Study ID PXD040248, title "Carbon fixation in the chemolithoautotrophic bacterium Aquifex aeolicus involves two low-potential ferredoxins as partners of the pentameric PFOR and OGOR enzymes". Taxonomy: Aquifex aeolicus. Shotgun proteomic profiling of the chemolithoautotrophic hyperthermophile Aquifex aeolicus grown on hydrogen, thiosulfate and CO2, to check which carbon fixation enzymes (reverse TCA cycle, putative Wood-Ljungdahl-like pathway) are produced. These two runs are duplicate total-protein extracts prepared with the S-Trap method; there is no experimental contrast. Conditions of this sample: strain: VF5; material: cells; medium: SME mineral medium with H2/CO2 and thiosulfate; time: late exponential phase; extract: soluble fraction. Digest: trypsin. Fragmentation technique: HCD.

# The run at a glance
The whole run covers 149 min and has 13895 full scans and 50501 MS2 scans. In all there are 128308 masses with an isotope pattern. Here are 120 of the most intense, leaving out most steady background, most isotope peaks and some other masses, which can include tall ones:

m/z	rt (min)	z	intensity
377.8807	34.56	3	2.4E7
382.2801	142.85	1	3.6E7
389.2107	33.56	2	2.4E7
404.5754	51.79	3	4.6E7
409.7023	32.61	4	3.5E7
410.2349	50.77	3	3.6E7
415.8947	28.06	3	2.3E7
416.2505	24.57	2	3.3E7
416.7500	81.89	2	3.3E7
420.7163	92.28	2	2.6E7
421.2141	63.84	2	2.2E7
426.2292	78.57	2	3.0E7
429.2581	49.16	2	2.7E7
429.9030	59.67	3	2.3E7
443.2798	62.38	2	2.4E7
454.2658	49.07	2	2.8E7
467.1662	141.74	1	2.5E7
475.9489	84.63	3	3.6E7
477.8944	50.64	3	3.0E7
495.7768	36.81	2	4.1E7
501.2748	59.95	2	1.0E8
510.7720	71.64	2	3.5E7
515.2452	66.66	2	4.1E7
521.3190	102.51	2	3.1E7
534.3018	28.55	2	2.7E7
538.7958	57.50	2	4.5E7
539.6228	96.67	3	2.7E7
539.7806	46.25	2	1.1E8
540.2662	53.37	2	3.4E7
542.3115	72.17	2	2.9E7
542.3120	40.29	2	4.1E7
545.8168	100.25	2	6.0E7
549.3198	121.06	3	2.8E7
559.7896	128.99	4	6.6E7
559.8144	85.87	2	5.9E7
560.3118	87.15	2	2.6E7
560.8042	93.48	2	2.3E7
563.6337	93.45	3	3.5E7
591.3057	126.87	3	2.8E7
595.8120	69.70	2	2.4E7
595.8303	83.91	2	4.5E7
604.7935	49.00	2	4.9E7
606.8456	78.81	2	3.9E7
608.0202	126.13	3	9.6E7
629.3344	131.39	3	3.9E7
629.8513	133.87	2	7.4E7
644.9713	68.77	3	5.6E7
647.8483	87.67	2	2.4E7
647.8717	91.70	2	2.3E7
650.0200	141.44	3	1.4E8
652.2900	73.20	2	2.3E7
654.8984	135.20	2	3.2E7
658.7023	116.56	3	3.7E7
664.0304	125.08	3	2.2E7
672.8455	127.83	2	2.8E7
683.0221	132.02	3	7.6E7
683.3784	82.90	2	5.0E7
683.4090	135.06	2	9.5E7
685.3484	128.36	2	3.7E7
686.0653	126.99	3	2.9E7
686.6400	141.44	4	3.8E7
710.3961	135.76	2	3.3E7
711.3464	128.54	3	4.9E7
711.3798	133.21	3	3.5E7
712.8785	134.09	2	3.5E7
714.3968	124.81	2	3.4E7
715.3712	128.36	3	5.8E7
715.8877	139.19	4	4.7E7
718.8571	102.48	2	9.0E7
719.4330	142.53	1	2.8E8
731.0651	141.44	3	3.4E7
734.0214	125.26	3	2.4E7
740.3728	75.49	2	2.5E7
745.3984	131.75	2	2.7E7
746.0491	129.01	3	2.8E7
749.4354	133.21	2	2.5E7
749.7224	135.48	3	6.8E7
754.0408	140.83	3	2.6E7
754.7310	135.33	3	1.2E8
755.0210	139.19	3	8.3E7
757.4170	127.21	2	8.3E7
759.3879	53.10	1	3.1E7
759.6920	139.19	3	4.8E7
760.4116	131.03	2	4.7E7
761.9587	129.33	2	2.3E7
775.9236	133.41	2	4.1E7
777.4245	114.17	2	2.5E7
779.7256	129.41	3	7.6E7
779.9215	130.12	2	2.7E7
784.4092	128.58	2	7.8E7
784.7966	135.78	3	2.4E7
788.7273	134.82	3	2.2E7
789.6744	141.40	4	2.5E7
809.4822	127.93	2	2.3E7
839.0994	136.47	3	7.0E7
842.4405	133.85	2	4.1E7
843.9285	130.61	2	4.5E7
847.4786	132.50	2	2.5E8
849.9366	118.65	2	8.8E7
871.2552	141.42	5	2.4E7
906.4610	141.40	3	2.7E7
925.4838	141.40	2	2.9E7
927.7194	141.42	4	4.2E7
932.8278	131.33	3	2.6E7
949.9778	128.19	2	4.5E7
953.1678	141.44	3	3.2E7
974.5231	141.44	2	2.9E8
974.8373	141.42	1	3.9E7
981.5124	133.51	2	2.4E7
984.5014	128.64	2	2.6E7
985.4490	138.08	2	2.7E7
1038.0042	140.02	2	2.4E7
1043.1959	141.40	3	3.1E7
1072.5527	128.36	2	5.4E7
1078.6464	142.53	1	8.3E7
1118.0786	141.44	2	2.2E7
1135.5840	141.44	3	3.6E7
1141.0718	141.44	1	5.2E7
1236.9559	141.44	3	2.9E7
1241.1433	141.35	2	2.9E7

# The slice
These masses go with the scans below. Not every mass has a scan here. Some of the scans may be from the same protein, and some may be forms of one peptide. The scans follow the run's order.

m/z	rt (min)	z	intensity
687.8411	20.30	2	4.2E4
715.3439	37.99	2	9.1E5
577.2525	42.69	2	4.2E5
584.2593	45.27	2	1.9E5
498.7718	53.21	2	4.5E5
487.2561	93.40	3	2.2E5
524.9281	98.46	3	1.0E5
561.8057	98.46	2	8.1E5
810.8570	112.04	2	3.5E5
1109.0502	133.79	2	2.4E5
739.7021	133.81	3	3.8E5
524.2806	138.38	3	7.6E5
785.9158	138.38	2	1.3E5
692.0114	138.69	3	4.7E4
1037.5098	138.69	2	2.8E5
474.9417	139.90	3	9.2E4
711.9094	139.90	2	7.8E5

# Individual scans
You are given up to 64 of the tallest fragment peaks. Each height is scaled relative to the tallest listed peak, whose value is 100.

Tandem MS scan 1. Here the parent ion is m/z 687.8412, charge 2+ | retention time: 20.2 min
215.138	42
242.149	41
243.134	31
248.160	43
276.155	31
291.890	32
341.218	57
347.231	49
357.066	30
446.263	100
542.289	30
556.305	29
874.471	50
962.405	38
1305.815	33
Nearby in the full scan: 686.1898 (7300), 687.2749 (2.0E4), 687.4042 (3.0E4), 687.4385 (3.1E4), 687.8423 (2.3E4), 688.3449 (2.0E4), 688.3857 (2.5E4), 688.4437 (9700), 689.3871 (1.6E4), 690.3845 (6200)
What it could be:
* ELEEEQNKVEK - fair, 70%
From: Uncharacterized protein aq_591 (aq_591, O66853), if the peptide is right
Matched peaks:
a2: 215.138
b2: 243.134
y2: 276.155
y7: 874.471

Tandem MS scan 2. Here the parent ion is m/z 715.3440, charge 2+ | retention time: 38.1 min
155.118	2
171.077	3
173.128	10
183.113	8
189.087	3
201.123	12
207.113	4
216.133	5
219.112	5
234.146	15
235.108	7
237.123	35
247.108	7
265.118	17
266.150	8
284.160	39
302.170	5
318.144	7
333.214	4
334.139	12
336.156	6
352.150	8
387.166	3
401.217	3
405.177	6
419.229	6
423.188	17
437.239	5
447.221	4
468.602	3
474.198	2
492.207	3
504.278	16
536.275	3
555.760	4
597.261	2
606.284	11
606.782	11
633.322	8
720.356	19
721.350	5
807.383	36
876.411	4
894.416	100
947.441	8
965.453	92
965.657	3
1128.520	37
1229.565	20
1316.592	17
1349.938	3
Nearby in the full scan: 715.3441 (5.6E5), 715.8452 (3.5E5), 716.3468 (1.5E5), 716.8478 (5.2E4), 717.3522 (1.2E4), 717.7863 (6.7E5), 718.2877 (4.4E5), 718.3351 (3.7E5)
What it could be:
* ISTYASSSEGNVSK - firm, 99%
From: Mannose-1-phosphate guanyltransferase (mpg, O66933)
Matched peaks:
ST-H2O internal: 171.077
a2: 173.128
b2-H2O: 183.113
ST internal: 189.087
b2: 201.123
YA-CO internal: 207.113
y2-H2O: 216.133
y2: 234.146
YA internal: 235.108
TY-CO internal: 237.123
TY-H2O internal: 247.108
TY internal: 265.118
b3-H2O: 284.160
b3: 302.170
TYA-H2O internal: 318.144
y3: 333.214
STY-H2O internal: 334.139
TYA internal: 336.156
STY internal: 352.150
STYA internal: 423.188
b4-H2O: 447.221
y5: 504.278
b5: 536.275
y11-H2O++: 555.760
y12-H2O++: 606.284
y12-NH3++: 606.782
y6: 633.322
y7: 720.356
y8: 807.383
y9-H2O: 876.411
y9: 894.416
y10-H2O: 947.441
y10: 965.453
y11: 1128.520
y12: 1229.565
y13: 1316.592

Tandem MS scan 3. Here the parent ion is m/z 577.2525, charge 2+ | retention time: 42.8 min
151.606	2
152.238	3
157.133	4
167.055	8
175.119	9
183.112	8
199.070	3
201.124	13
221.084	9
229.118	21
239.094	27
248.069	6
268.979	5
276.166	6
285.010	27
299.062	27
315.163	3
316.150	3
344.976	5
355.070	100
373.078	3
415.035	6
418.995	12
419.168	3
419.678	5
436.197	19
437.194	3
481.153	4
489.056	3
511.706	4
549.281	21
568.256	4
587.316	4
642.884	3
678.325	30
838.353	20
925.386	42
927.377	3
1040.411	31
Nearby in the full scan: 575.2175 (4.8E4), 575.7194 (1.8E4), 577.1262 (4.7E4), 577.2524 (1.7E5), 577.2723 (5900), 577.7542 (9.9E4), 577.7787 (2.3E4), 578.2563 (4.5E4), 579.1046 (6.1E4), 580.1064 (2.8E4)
What it could be:
* LDSC[Carbamidomethyl]EIC[Carbamidomethyl]TR - firm, 99%
From: Uncharacterized protein aq_591 (aq_591, O66853)
Matched peaks:
y1: 175.119
a2: 201.124
b2: 229.118
SC[Carbamidomethyl] internal: 248.069
y2: 276.166
b3: 316.150
y3-NH3: 419.168
y6++: 419.678
y3: 436.197
y8-H2O++: 511.706
y4: 549.281
y5: 678.325
y6: 838.353
y7: 925.386
y8: 1040.411

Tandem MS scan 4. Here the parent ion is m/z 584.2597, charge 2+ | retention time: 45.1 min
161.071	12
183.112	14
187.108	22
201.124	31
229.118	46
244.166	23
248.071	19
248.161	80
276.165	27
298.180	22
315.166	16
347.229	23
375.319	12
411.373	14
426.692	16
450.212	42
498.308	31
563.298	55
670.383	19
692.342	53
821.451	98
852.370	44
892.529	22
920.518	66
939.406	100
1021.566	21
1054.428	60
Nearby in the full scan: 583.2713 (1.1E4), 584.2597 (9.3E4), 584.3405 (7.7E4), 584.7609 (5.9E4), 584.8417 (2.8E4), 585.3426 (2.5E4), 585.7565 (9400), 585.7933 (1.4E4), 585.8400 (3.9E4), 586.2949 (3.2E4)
Against scan 3, the neutral mass is about 14.01 Da heavier. Shared peaks include scan 3's b2 and y2. Shifted by that mass, divided by the ion's charge: scan 3's y3 to 450.212, y4 to 563.298, y5 to 692.342, y6 to 852.370, y6++ to 426.692.
What it could be:
* LDSC[Carbamidomethyl]EIC[Propionamide]TR - good, 90%
From: Uncharacterized protein aq_591 (aq_591, O66853)
Matched peaks:
a2: 201.124
b2: 229.118
SC[Carbamidomethyl] internal: 248.071
y2: 276.165
y6++: 426.692
y3: 450.212
y4: 563.298
y5: 692.342
y6: 852.370
y7: 939.406
y8: 1054.428

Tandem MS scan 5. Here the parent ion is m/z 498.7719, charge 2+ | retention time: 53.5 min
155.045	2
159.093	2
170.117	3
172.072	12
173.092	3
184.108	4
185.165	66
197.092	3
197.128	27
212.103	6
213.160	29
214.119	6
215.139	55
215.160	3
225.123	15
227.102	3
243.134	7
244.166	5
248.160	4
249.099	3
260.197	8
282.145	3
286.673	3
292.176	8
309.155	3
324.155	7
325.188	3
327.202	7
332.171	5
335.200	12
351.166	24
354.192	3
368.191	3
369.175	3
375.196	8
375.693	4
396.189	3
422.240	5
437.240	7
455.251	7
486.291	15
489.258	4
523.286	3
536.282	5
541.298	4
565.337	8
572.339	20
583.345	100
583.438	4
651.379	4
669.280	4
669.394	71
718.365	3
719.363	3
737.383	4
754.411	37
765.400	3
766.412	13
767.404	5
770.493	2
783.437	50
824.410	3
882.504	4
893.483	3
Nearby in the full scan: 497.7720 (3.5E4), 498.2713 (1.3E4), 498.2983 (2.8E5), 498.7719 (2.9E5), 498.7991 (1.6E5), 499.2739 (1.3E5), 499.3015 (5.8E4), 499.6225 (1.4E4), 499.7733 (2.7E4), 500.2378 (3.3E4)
What it could be:
* EIGNPPELK - fair, 75%
From: Uncharacterized protein aq_591 (aq_591, O66853), if the peptide is right
Matched peaks:
a2: 215.139
b2-H2O: 225.123
b2: 243.134
y2: 260.197
b3-H2O: 282.145
y5++: 292.176
NPP internal: 309.155
PPE internal: 324.155
b4-H2O: 396.189
PPEL internal: 437.240
y4: 486.291
y5-H2O: 565.337
y5: 583.345
y7-NH3: 737.383
y7: 754.411
Further peaks fit a co-eluting peptide: IVNPPNLTK (2+, m/z 498.30): b2 213.160, y2 248.160, b3 327.202, y5 572.339, y6 669.394, y7 783.437, y8 882.504

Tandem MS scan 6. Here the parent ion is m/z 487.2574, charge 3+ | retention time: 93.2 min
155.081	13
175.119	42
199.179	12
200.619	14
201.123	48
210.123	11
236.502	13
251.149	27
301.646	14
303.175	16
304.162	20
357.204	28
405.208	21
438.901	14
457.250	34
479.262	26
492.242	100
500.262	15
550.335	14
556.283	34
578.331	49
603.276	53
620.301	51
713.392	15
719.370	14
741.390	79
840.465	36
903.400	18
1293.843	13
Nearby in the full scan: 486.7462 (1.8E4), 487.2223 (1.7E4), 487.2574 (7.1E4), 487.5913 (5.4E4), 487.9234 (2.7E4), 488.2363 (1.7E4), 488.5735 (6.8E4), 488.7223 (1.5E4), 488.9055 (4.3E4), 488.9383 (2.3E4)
What it could be:
* DLIHVYVQSTER - firm, 99%
From: Mannose-1-phosphate guanyltransferase (mpg, O66933)
Matched peaks:
y1: 175.119
a2: 201.123
IH internal: 251.149
y5-H2O++: 301.646
y2: 304.162
y3: 405.208
b4: 479.262
y4: 492.242
a5: 550.335
b5: 578.331
y5-NH3: 603.276
y5: 620.301
y6: 719.370
b6: 741.390
b7: 840.465

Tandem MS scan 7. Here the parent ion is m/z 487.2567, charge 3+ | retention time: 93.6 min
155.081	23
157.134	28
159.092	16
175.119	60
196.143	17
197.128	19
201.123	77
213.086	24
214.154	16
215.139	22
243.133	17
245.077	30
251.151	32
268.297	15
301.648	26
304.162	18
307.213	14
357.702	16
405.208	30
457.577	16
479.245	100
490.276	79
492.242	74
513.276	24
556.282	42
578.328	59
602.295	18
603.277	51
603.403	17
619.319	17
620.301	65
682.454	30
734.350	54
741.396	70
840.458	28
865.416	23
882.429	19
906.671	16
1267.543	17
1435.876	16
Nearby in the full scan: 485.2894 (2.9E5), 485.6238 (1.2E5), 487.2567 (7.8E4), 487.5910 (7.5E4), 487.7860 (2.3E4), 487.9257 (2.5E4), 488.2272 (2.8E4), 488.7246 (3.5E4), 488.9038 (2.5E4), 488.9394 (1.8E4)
Same precursor as scan 6 and at about the same time. Shared peaks include that scan's b5, b6, b7, y1, y2, y3, y4 and y5.
What it could be:
* DLIHVYVQSTER - firm, 99%
From: Mannose-1-phosphate guanyltransferase (mpg, O66933)
Matched peaks:
y1: 175.119
a2: 201.123
IH internal: 251.151
y5-H2O++: 301.648
y2: 304.162
y3: 405.208
y4: 492.242
b5: 578.328
y5-H2O: 602.295
y5-NH3: 603.277
y5: 620.301
b6: 741.396
b7: 840.458
y7-NH3: 865.416
y7: 882.429

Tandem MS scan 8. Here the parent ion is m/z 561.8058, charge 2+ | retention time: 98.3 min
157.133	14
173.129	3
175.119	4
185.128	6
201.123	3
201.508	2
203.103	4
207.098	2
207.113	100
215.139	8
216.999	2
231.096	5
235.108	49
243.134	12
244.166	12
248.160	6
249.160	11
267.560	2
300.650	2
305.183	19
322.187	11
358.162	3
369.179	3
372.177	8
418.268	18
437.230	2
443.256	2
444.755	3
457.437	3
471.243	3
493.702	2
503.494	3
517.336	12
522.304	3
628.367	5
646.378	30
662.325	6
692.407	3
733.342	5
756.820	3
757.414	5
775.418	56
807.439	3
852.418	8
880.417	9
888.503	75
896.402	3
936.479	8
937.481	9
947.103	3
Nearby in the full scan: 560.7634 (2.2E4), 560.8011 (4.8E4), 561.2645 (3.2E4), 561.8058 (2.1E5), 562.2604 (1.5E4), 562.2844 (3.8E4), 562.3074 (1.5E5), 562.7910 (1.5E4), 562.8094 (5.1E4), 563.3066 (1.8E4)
What it could be:
* AYLEEVLGTK - firm, 99%
From: Uncharacterized protein aq_591 (aq_591, O66853)
Matched peaks:
a2: 207.113
LE-CO internal: 215.139
b2: 235.108
LE internal: 243.134
y2: 248.160
y3: 305.183
EEV internal: 358.162
LEE internal: 372.177
y4: 418.268
y8++: 444.755
LEEV internal: 471.243
y5: 517.336
y6-H2O: 628.367
y6: 646.378
y7-H2O: 757.414
y7: 775.418
y8: 888.503

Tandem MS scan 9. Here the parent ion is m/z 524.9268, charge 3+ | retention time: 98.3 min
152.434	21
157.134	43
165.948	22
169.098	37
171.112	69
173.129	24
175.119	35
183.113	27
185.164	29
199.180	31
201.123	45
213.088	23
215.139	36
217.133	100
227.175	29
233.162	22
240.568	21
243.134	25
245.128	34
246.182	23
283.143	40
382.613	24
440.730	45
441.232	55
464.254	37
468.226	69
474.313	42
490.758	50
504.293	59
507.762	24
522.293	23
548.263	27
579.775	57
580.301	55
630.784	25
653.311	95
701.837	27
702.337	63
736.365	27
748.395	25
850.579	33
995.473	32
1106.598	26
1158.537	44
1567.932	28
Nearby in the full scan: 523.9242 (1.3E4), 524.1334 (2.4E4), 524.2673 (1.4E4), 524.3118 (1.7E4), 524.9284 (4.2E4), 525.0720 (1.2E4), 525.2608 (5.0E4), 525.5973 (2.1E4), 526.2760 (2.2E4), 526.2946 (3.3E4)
What it could be: no peptide assigned

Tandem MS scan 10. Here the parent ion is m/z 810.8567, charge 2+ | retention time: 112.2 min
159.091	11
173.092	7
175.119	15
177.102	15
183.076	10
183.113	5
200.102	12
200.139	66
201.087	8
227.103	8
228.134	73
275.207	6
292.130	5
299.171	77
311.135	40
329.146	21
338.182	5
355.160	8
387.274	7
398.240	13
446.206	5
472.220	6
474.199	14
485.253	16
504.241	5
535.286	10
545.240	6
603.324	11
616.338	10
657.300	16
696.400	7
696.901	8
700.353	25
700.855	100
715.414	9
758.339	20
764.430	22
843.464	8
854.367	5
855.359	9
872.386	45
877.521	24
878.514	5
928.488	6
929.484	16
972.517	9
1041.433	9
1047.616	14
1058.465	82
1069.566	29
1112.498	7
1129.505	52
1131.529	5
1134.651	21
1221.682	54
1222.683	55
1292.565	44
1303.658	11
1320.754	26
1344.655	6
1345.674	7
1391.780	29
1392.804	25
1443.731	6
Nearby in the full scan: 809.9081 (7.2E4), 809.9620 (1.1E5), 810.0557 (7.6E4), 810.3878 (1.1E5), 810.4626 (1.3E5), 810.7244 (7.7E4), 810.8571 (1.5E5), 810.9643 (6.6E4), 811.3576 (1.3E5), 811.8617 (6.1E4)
What it could be:
* EAQYAWNTGDFYR - firm, 99%
From: Uncharacterized protein aq_591 (aq_591, O66853)
Matched peaks:
immonium W: 159.091
a2: 173.092
y1: 175.119
b2-H2O: 183.076
b2: 201.087
b3-H2O: 311.135
b3: 329.146
y2: 338.182
b4-H2O: 474.199
y3: 485.253
b5-H2O: 545.240
y5: 657.300
y6: 758.339
y7-NH3: 855.359
y7: 872.386
y8-NH3: 1041.433
y8: 1058.465
y9: 1129.505
y10: 1292.565
Further peaks fit a co-eluting peptide: NIAVSSGILGFADVKK (2+, m/z 809.96): b2 228.134, y2 275.207, b3 299.171, b4 398.240, y7 764.430, y10 1047.616, y11 1134.651, y12 1221.682, y13 1320.754, y14 1391.780

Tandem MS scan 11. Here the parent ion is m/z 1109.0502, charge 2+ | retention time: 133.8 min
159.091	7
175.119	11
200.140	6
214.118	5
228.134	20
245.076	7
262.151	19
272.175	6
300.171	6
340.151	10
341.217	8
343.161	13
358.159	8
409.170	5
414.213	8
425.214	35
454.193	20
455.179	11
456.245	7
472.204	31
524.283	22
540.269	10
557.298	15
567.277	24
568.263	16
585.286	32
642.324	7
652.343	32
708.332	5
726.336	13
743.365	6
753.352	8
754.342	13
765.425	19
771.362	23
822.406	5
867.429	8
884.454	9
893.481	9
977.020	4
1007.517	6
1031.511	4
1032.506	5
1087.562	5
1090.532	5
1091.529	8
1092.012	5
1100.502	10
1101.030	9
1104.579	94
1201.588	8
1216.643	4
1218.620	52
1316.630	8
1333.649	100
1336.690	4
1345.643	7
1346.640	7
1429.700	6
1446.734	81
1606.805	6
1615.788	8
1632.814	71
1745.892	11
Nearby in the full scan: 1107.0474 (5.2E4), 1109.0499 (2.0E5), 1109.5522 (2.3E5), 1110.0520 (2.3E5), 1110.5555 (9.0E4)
What it could be:
* EDLNLWIDNPNQIQVYSR - firm, 99%
From: Uncharacterized protein aq_591 (aq_591, O66853)
Matched peaks:
immonium W: 159.091
y1: 175.119
LN-CO internal: 200.140
LN internal: 228.134
b2: 245.076
y2: 262.151
LW-CO internal: 272.175
LW internal: 300.171
b3-H2O: 340.151
LNL internal: 341.217
DLN internal: 343.161
b3: 358.159
NLW internal: 414.213
y3: 425.214
b4-H2O: 454.193
b4-NH3: 455.179
DLNL internal: 456.245
b4: 472.204
y4: 524.283
b5-H2O: 567.277
b5-NH3: 568.263
b5: 585.286
y5: 652.343
b6-H2O: 753.352
b6-NH3: 754.342
y6: 765.425
b6: 771.362
b7-NH3: 867.429
b7: 884.454
y7: 893.481
y8: 1007.517
y9-NH3: 1087.562
y9: 1104.579
y10-NH3: 1201.588
y10: 1218.620
y11-NH3: 1316.630
y11: 1333.649
y12-NH3: 1429.700
y12: 1446.734
y13-NH3: 1615.788
y13: 1632.814
y14: 1745.892

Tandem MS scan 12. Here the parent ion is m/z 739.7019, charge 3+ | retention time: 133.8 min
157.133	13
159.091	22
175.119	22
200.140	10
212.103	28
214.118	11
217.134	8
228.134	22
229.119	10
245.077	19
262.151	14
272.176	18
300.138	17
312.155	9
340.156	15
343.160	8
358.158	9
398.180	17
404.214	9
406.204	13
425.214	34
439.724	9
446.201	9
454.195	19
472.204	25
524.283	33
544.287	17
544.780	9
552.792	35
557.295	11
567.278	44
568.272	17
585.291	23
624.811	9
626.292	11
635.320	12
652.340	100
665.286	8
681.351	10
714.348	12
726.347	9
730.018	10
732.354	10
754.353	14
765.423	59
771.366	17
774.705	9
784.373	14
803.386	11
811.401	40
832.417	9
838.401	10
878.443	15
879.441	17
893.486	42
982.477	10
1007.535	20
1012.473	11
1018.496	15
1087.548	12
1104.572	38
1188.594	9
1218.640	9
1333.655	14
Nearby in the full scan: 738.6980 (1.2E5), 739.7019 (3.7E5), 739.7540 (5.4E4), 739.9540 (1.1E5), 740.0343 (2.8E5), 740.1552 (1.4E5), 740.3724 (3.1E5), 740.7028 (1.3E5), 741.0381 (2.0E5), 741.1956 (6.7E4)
The same neutral mass as scan 11, at another charge and at about the same time. The peaks in common include scan 11's y4, y5, y6, y7, y8, y9, y10 and y11.
What it could be:
* EDLNLWIDNPNQIQVYSR - firm, 99%
From: Uncharacterized protein aq_591 (aq_591, O66853)
Matched peaks:
immonium W: 159.091
y1: 175.119
LN-CO internal: 200.140
NP internal: 212.103
LN internal: 228.134
DL internal: 229.119
b2: 245.077
y2: 262.151
b3-H2O: 340.156
DLN internal: 343.160
b3: 358.158
y3: 425.214
b4-H2O: 454.195
b4: 472.204
y4: 524.283
y9-NH3++: 544.287
y9++: 552.792
a5: 557.295
b5-H2O: 567.278
b5: 585.291
y5-NH3: 635.320
y5: 652.340
y6: 765.423
b6: 771.366
y7: 893.486
y8: 1007.535
y9-NH3: 1087.548
y9: 1104.572
y10: 1218.640
y11: 1333.655

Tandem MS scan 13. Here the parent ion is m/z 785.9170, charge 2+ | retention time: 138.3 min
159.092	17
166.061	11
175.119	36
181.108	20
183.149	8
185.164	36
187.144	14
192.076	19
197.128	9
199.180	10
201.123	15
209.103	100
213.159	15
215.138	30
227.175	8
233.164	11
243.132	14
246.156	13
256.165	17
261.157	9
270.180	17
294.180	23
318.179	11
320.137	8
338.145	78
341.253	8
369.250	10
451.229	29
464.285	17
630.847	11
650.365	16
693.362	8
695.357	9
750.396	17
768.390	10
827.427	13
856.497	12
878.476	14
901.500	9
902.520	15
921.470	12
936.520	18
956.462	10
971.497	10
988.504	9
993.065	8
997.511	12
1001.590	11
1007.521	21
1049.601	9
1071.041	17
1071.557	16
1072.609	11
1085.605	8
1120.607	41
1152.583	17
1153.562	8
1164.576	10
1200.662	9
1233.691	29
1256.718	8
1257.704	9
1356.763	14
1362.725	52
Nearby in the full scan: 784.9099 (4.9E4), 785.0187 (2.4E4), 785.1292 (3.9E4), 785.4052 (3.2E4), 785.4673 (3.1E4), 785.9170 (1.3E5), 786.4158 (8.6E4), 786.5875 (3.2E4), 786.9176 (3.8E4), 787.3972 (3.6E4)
What it could be:
* AHEILEEVWGLFK - firm, 99%
From: Uncharacterized protein aq_591 (aq_591, O66853)
Matched peaks:
immonium W: 159.092
a2: 181.108
IL-CO internal: 199.180
b2: 209.103
EI-CO internal: 215.138
IL internal: 227.175
EI internal: 243.132
y2: 294.180
GLF internal: 318.179
b3-H2O: 320.137
b3: 338.145
b4: 451.229
y4: 464.285
y5: 650.365
b6: 693.362
y12++: 750.396
y7: 878.476
b8: 921.470
y8: 1007.521
y9: 1120.607
b10: 1164.576
y10: 1233.691
y11: 1362.725

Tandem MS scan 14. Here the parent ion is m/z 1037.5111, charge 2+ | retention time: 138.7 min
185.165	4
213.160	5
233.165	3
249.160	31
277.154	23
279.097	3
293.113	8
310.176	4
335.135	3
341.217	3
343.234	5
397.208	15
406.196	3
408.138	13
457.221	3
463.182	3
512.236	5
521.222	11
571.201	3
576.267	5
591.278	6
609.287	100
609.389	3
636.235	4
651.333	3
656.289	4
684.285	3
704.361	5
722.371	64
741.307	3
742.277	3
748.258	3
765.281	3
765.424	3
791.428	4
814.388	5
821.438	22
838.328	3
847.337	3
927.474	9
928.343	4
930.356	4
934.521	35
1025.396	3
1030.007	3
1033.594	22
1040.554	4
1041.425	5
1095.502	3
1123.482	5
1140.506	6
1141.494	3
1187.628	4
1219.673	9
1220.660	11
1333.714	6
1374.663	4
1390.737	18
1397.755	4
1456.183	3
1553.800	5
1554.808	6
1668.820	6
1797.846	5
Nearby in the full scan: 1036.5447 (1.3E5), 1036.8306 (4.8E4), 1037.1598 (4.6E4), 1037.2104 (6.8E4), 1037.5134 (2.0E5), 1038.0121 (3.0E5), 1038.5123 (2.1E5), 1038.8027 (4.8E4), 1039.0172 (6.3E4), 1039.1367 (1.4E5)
What it could be:
* IYEDYGNWVLVLPDSYK - firm, 99%
From: Mannose-1-phosphate guanyltransferase (mpg, O66933)
Matched peaks:
VL-CO internal: 185.165
VL internal: 213.160
a2: 249.160
b2: 277.154
DY internal: 279.097
YE internal: 293.113
y2: 310.176
YGN internal: 335.135
y3: 397.208
b3: 406.196
YED internal: 408.138
GNWV internal: 457.221
PDSY internal: 463.182
y4: 512.236
b4: 521.222
YEDY internal: 571.201
y5-H2O: 591.278
y5: 609.287
a5: 656.289
b5: 684.285
y6-H2O: 704.361
y6: 722.371
b6: 741.307
y7: 821.438
b7-NH3: 838.328
y8: 934.521
y9: 1033.594
b8: 1041.425
b9-NH3: 1123.482
b9: 1140.506
y10: 1219.673
y11: 1333.714
y12: 1390.737
y13: 1553.800
y13 isotope: 1554.808
y14: 1668.820
y15: 1797.846

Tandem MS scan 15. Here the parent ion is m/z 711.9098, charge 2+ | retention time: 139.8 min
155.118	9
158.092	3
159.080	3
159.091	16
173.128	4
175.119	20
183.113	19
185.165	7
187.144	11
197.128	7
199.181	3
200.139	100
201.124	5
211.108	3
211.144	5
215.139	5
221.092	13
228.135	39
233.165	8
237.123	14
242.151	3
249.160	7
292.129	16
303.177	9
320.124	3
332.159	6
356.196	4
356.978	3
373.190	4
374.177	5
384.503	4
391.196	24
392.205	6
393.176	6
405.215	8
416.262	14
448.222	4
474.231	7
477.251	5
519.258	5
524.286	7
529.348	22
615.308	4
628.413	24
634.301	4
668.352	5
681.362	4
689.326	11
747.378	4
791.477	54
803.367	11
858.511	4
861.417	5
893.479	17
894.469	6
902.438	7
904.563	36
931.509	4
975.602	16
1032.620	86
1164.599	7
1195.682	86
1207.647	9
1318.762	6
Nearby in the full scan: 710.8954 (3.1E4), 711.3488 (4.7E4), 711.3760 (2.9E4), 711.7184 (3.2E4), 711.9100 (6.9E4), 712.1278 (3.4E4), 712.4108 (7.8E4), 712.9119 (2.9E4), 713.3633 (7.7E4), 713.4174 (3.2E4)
What it could be:
* NLYGALYVLLQR - firm, 99%
From: Uncharacterized protein aq_591 (aq_591, O66853)
Matched peaks:
y1-NH3: 158.092
y1: 175.119
a2: 200.139
b2-NH3: 211.108
YG internal: 221.092
b2: 228.135
LQ internal: 242.151
YGA internal: 292.129
y2: 303.177
b3-H2O: 373.190
b3-NH3: 374.177
b3: 391.196
LYGA internal: 405.215
y3: 416.262
b4: 448.222
b5: 519.258
y4: 529.348
b6-NH3: 615.308
y5: 628.413
y6: 791.477
b8: 894.469
y7: 904.563
y8: 975.602
y9: 1032.620
y10: 1195.682

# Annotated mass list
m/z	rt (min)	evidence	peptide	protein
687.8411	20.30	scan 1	ELEEEQNKVEK (uncertain)	aq_591, if the peptide is right
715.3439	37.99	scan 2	ISTYASSSEGNVSK	mpg
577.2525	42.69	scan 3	LDSC[Carbamidomethyl]EIC[Carbamidomethyl]TR	aq_591
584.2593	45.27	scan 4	LDSC[Carbamidomethyl]EIC[Propionamide]TR	aq_591
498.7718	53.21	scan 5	EIGNPPELK (uncertain)	aq_591, if the peptide is right
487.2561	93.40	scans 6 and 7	DLIHVYVQSTER	mpg
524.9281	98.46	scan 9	not assigned	-
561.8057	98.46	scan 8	AYLEEVLGTK	aq_591
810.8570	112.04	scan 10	EAQYAWNTGDFYR	aq_591
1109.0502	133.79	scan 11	EDLNLWIDNPNQIQVYSR	aq_591
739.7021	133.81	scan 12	EDLNLWIDNPNQIQVYSR	aq_591
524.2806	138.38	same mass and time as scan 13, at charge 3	AHEILEEVWGLFK	aq_591
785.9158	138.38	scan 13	AHEILEEVWGLFK	aq_591
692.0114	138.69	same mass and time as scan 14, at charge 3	IYEDYGNWVLVLPDSYK	mpg
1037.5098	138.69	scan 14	IYEDYGNWVLVLPDSYK	mpg
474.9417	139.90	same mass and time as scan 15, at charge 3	NLYGALYVLLQR	aq_591
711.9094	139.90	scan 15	NLYGALYVLLQR	aq_591

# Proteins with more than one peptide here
- Scans 2, 6, 7 and 14: 3 peptides of Mannose-1-phosphate guanyltransferase (mpg, O66933). These scans cover residues 595-608 and 783-811 of its 831 residues.
- Scans 3, 4, 8, 10, 11, 12, 13 and 15: 6 peptides of Uncharacterized protein aq_591 (aq_591, O66853). These scans cover residues 53-70, 120-128, 192-203, 226-251 and 308-317 of its 333 residues. Scans 1 and 5 may belong here too.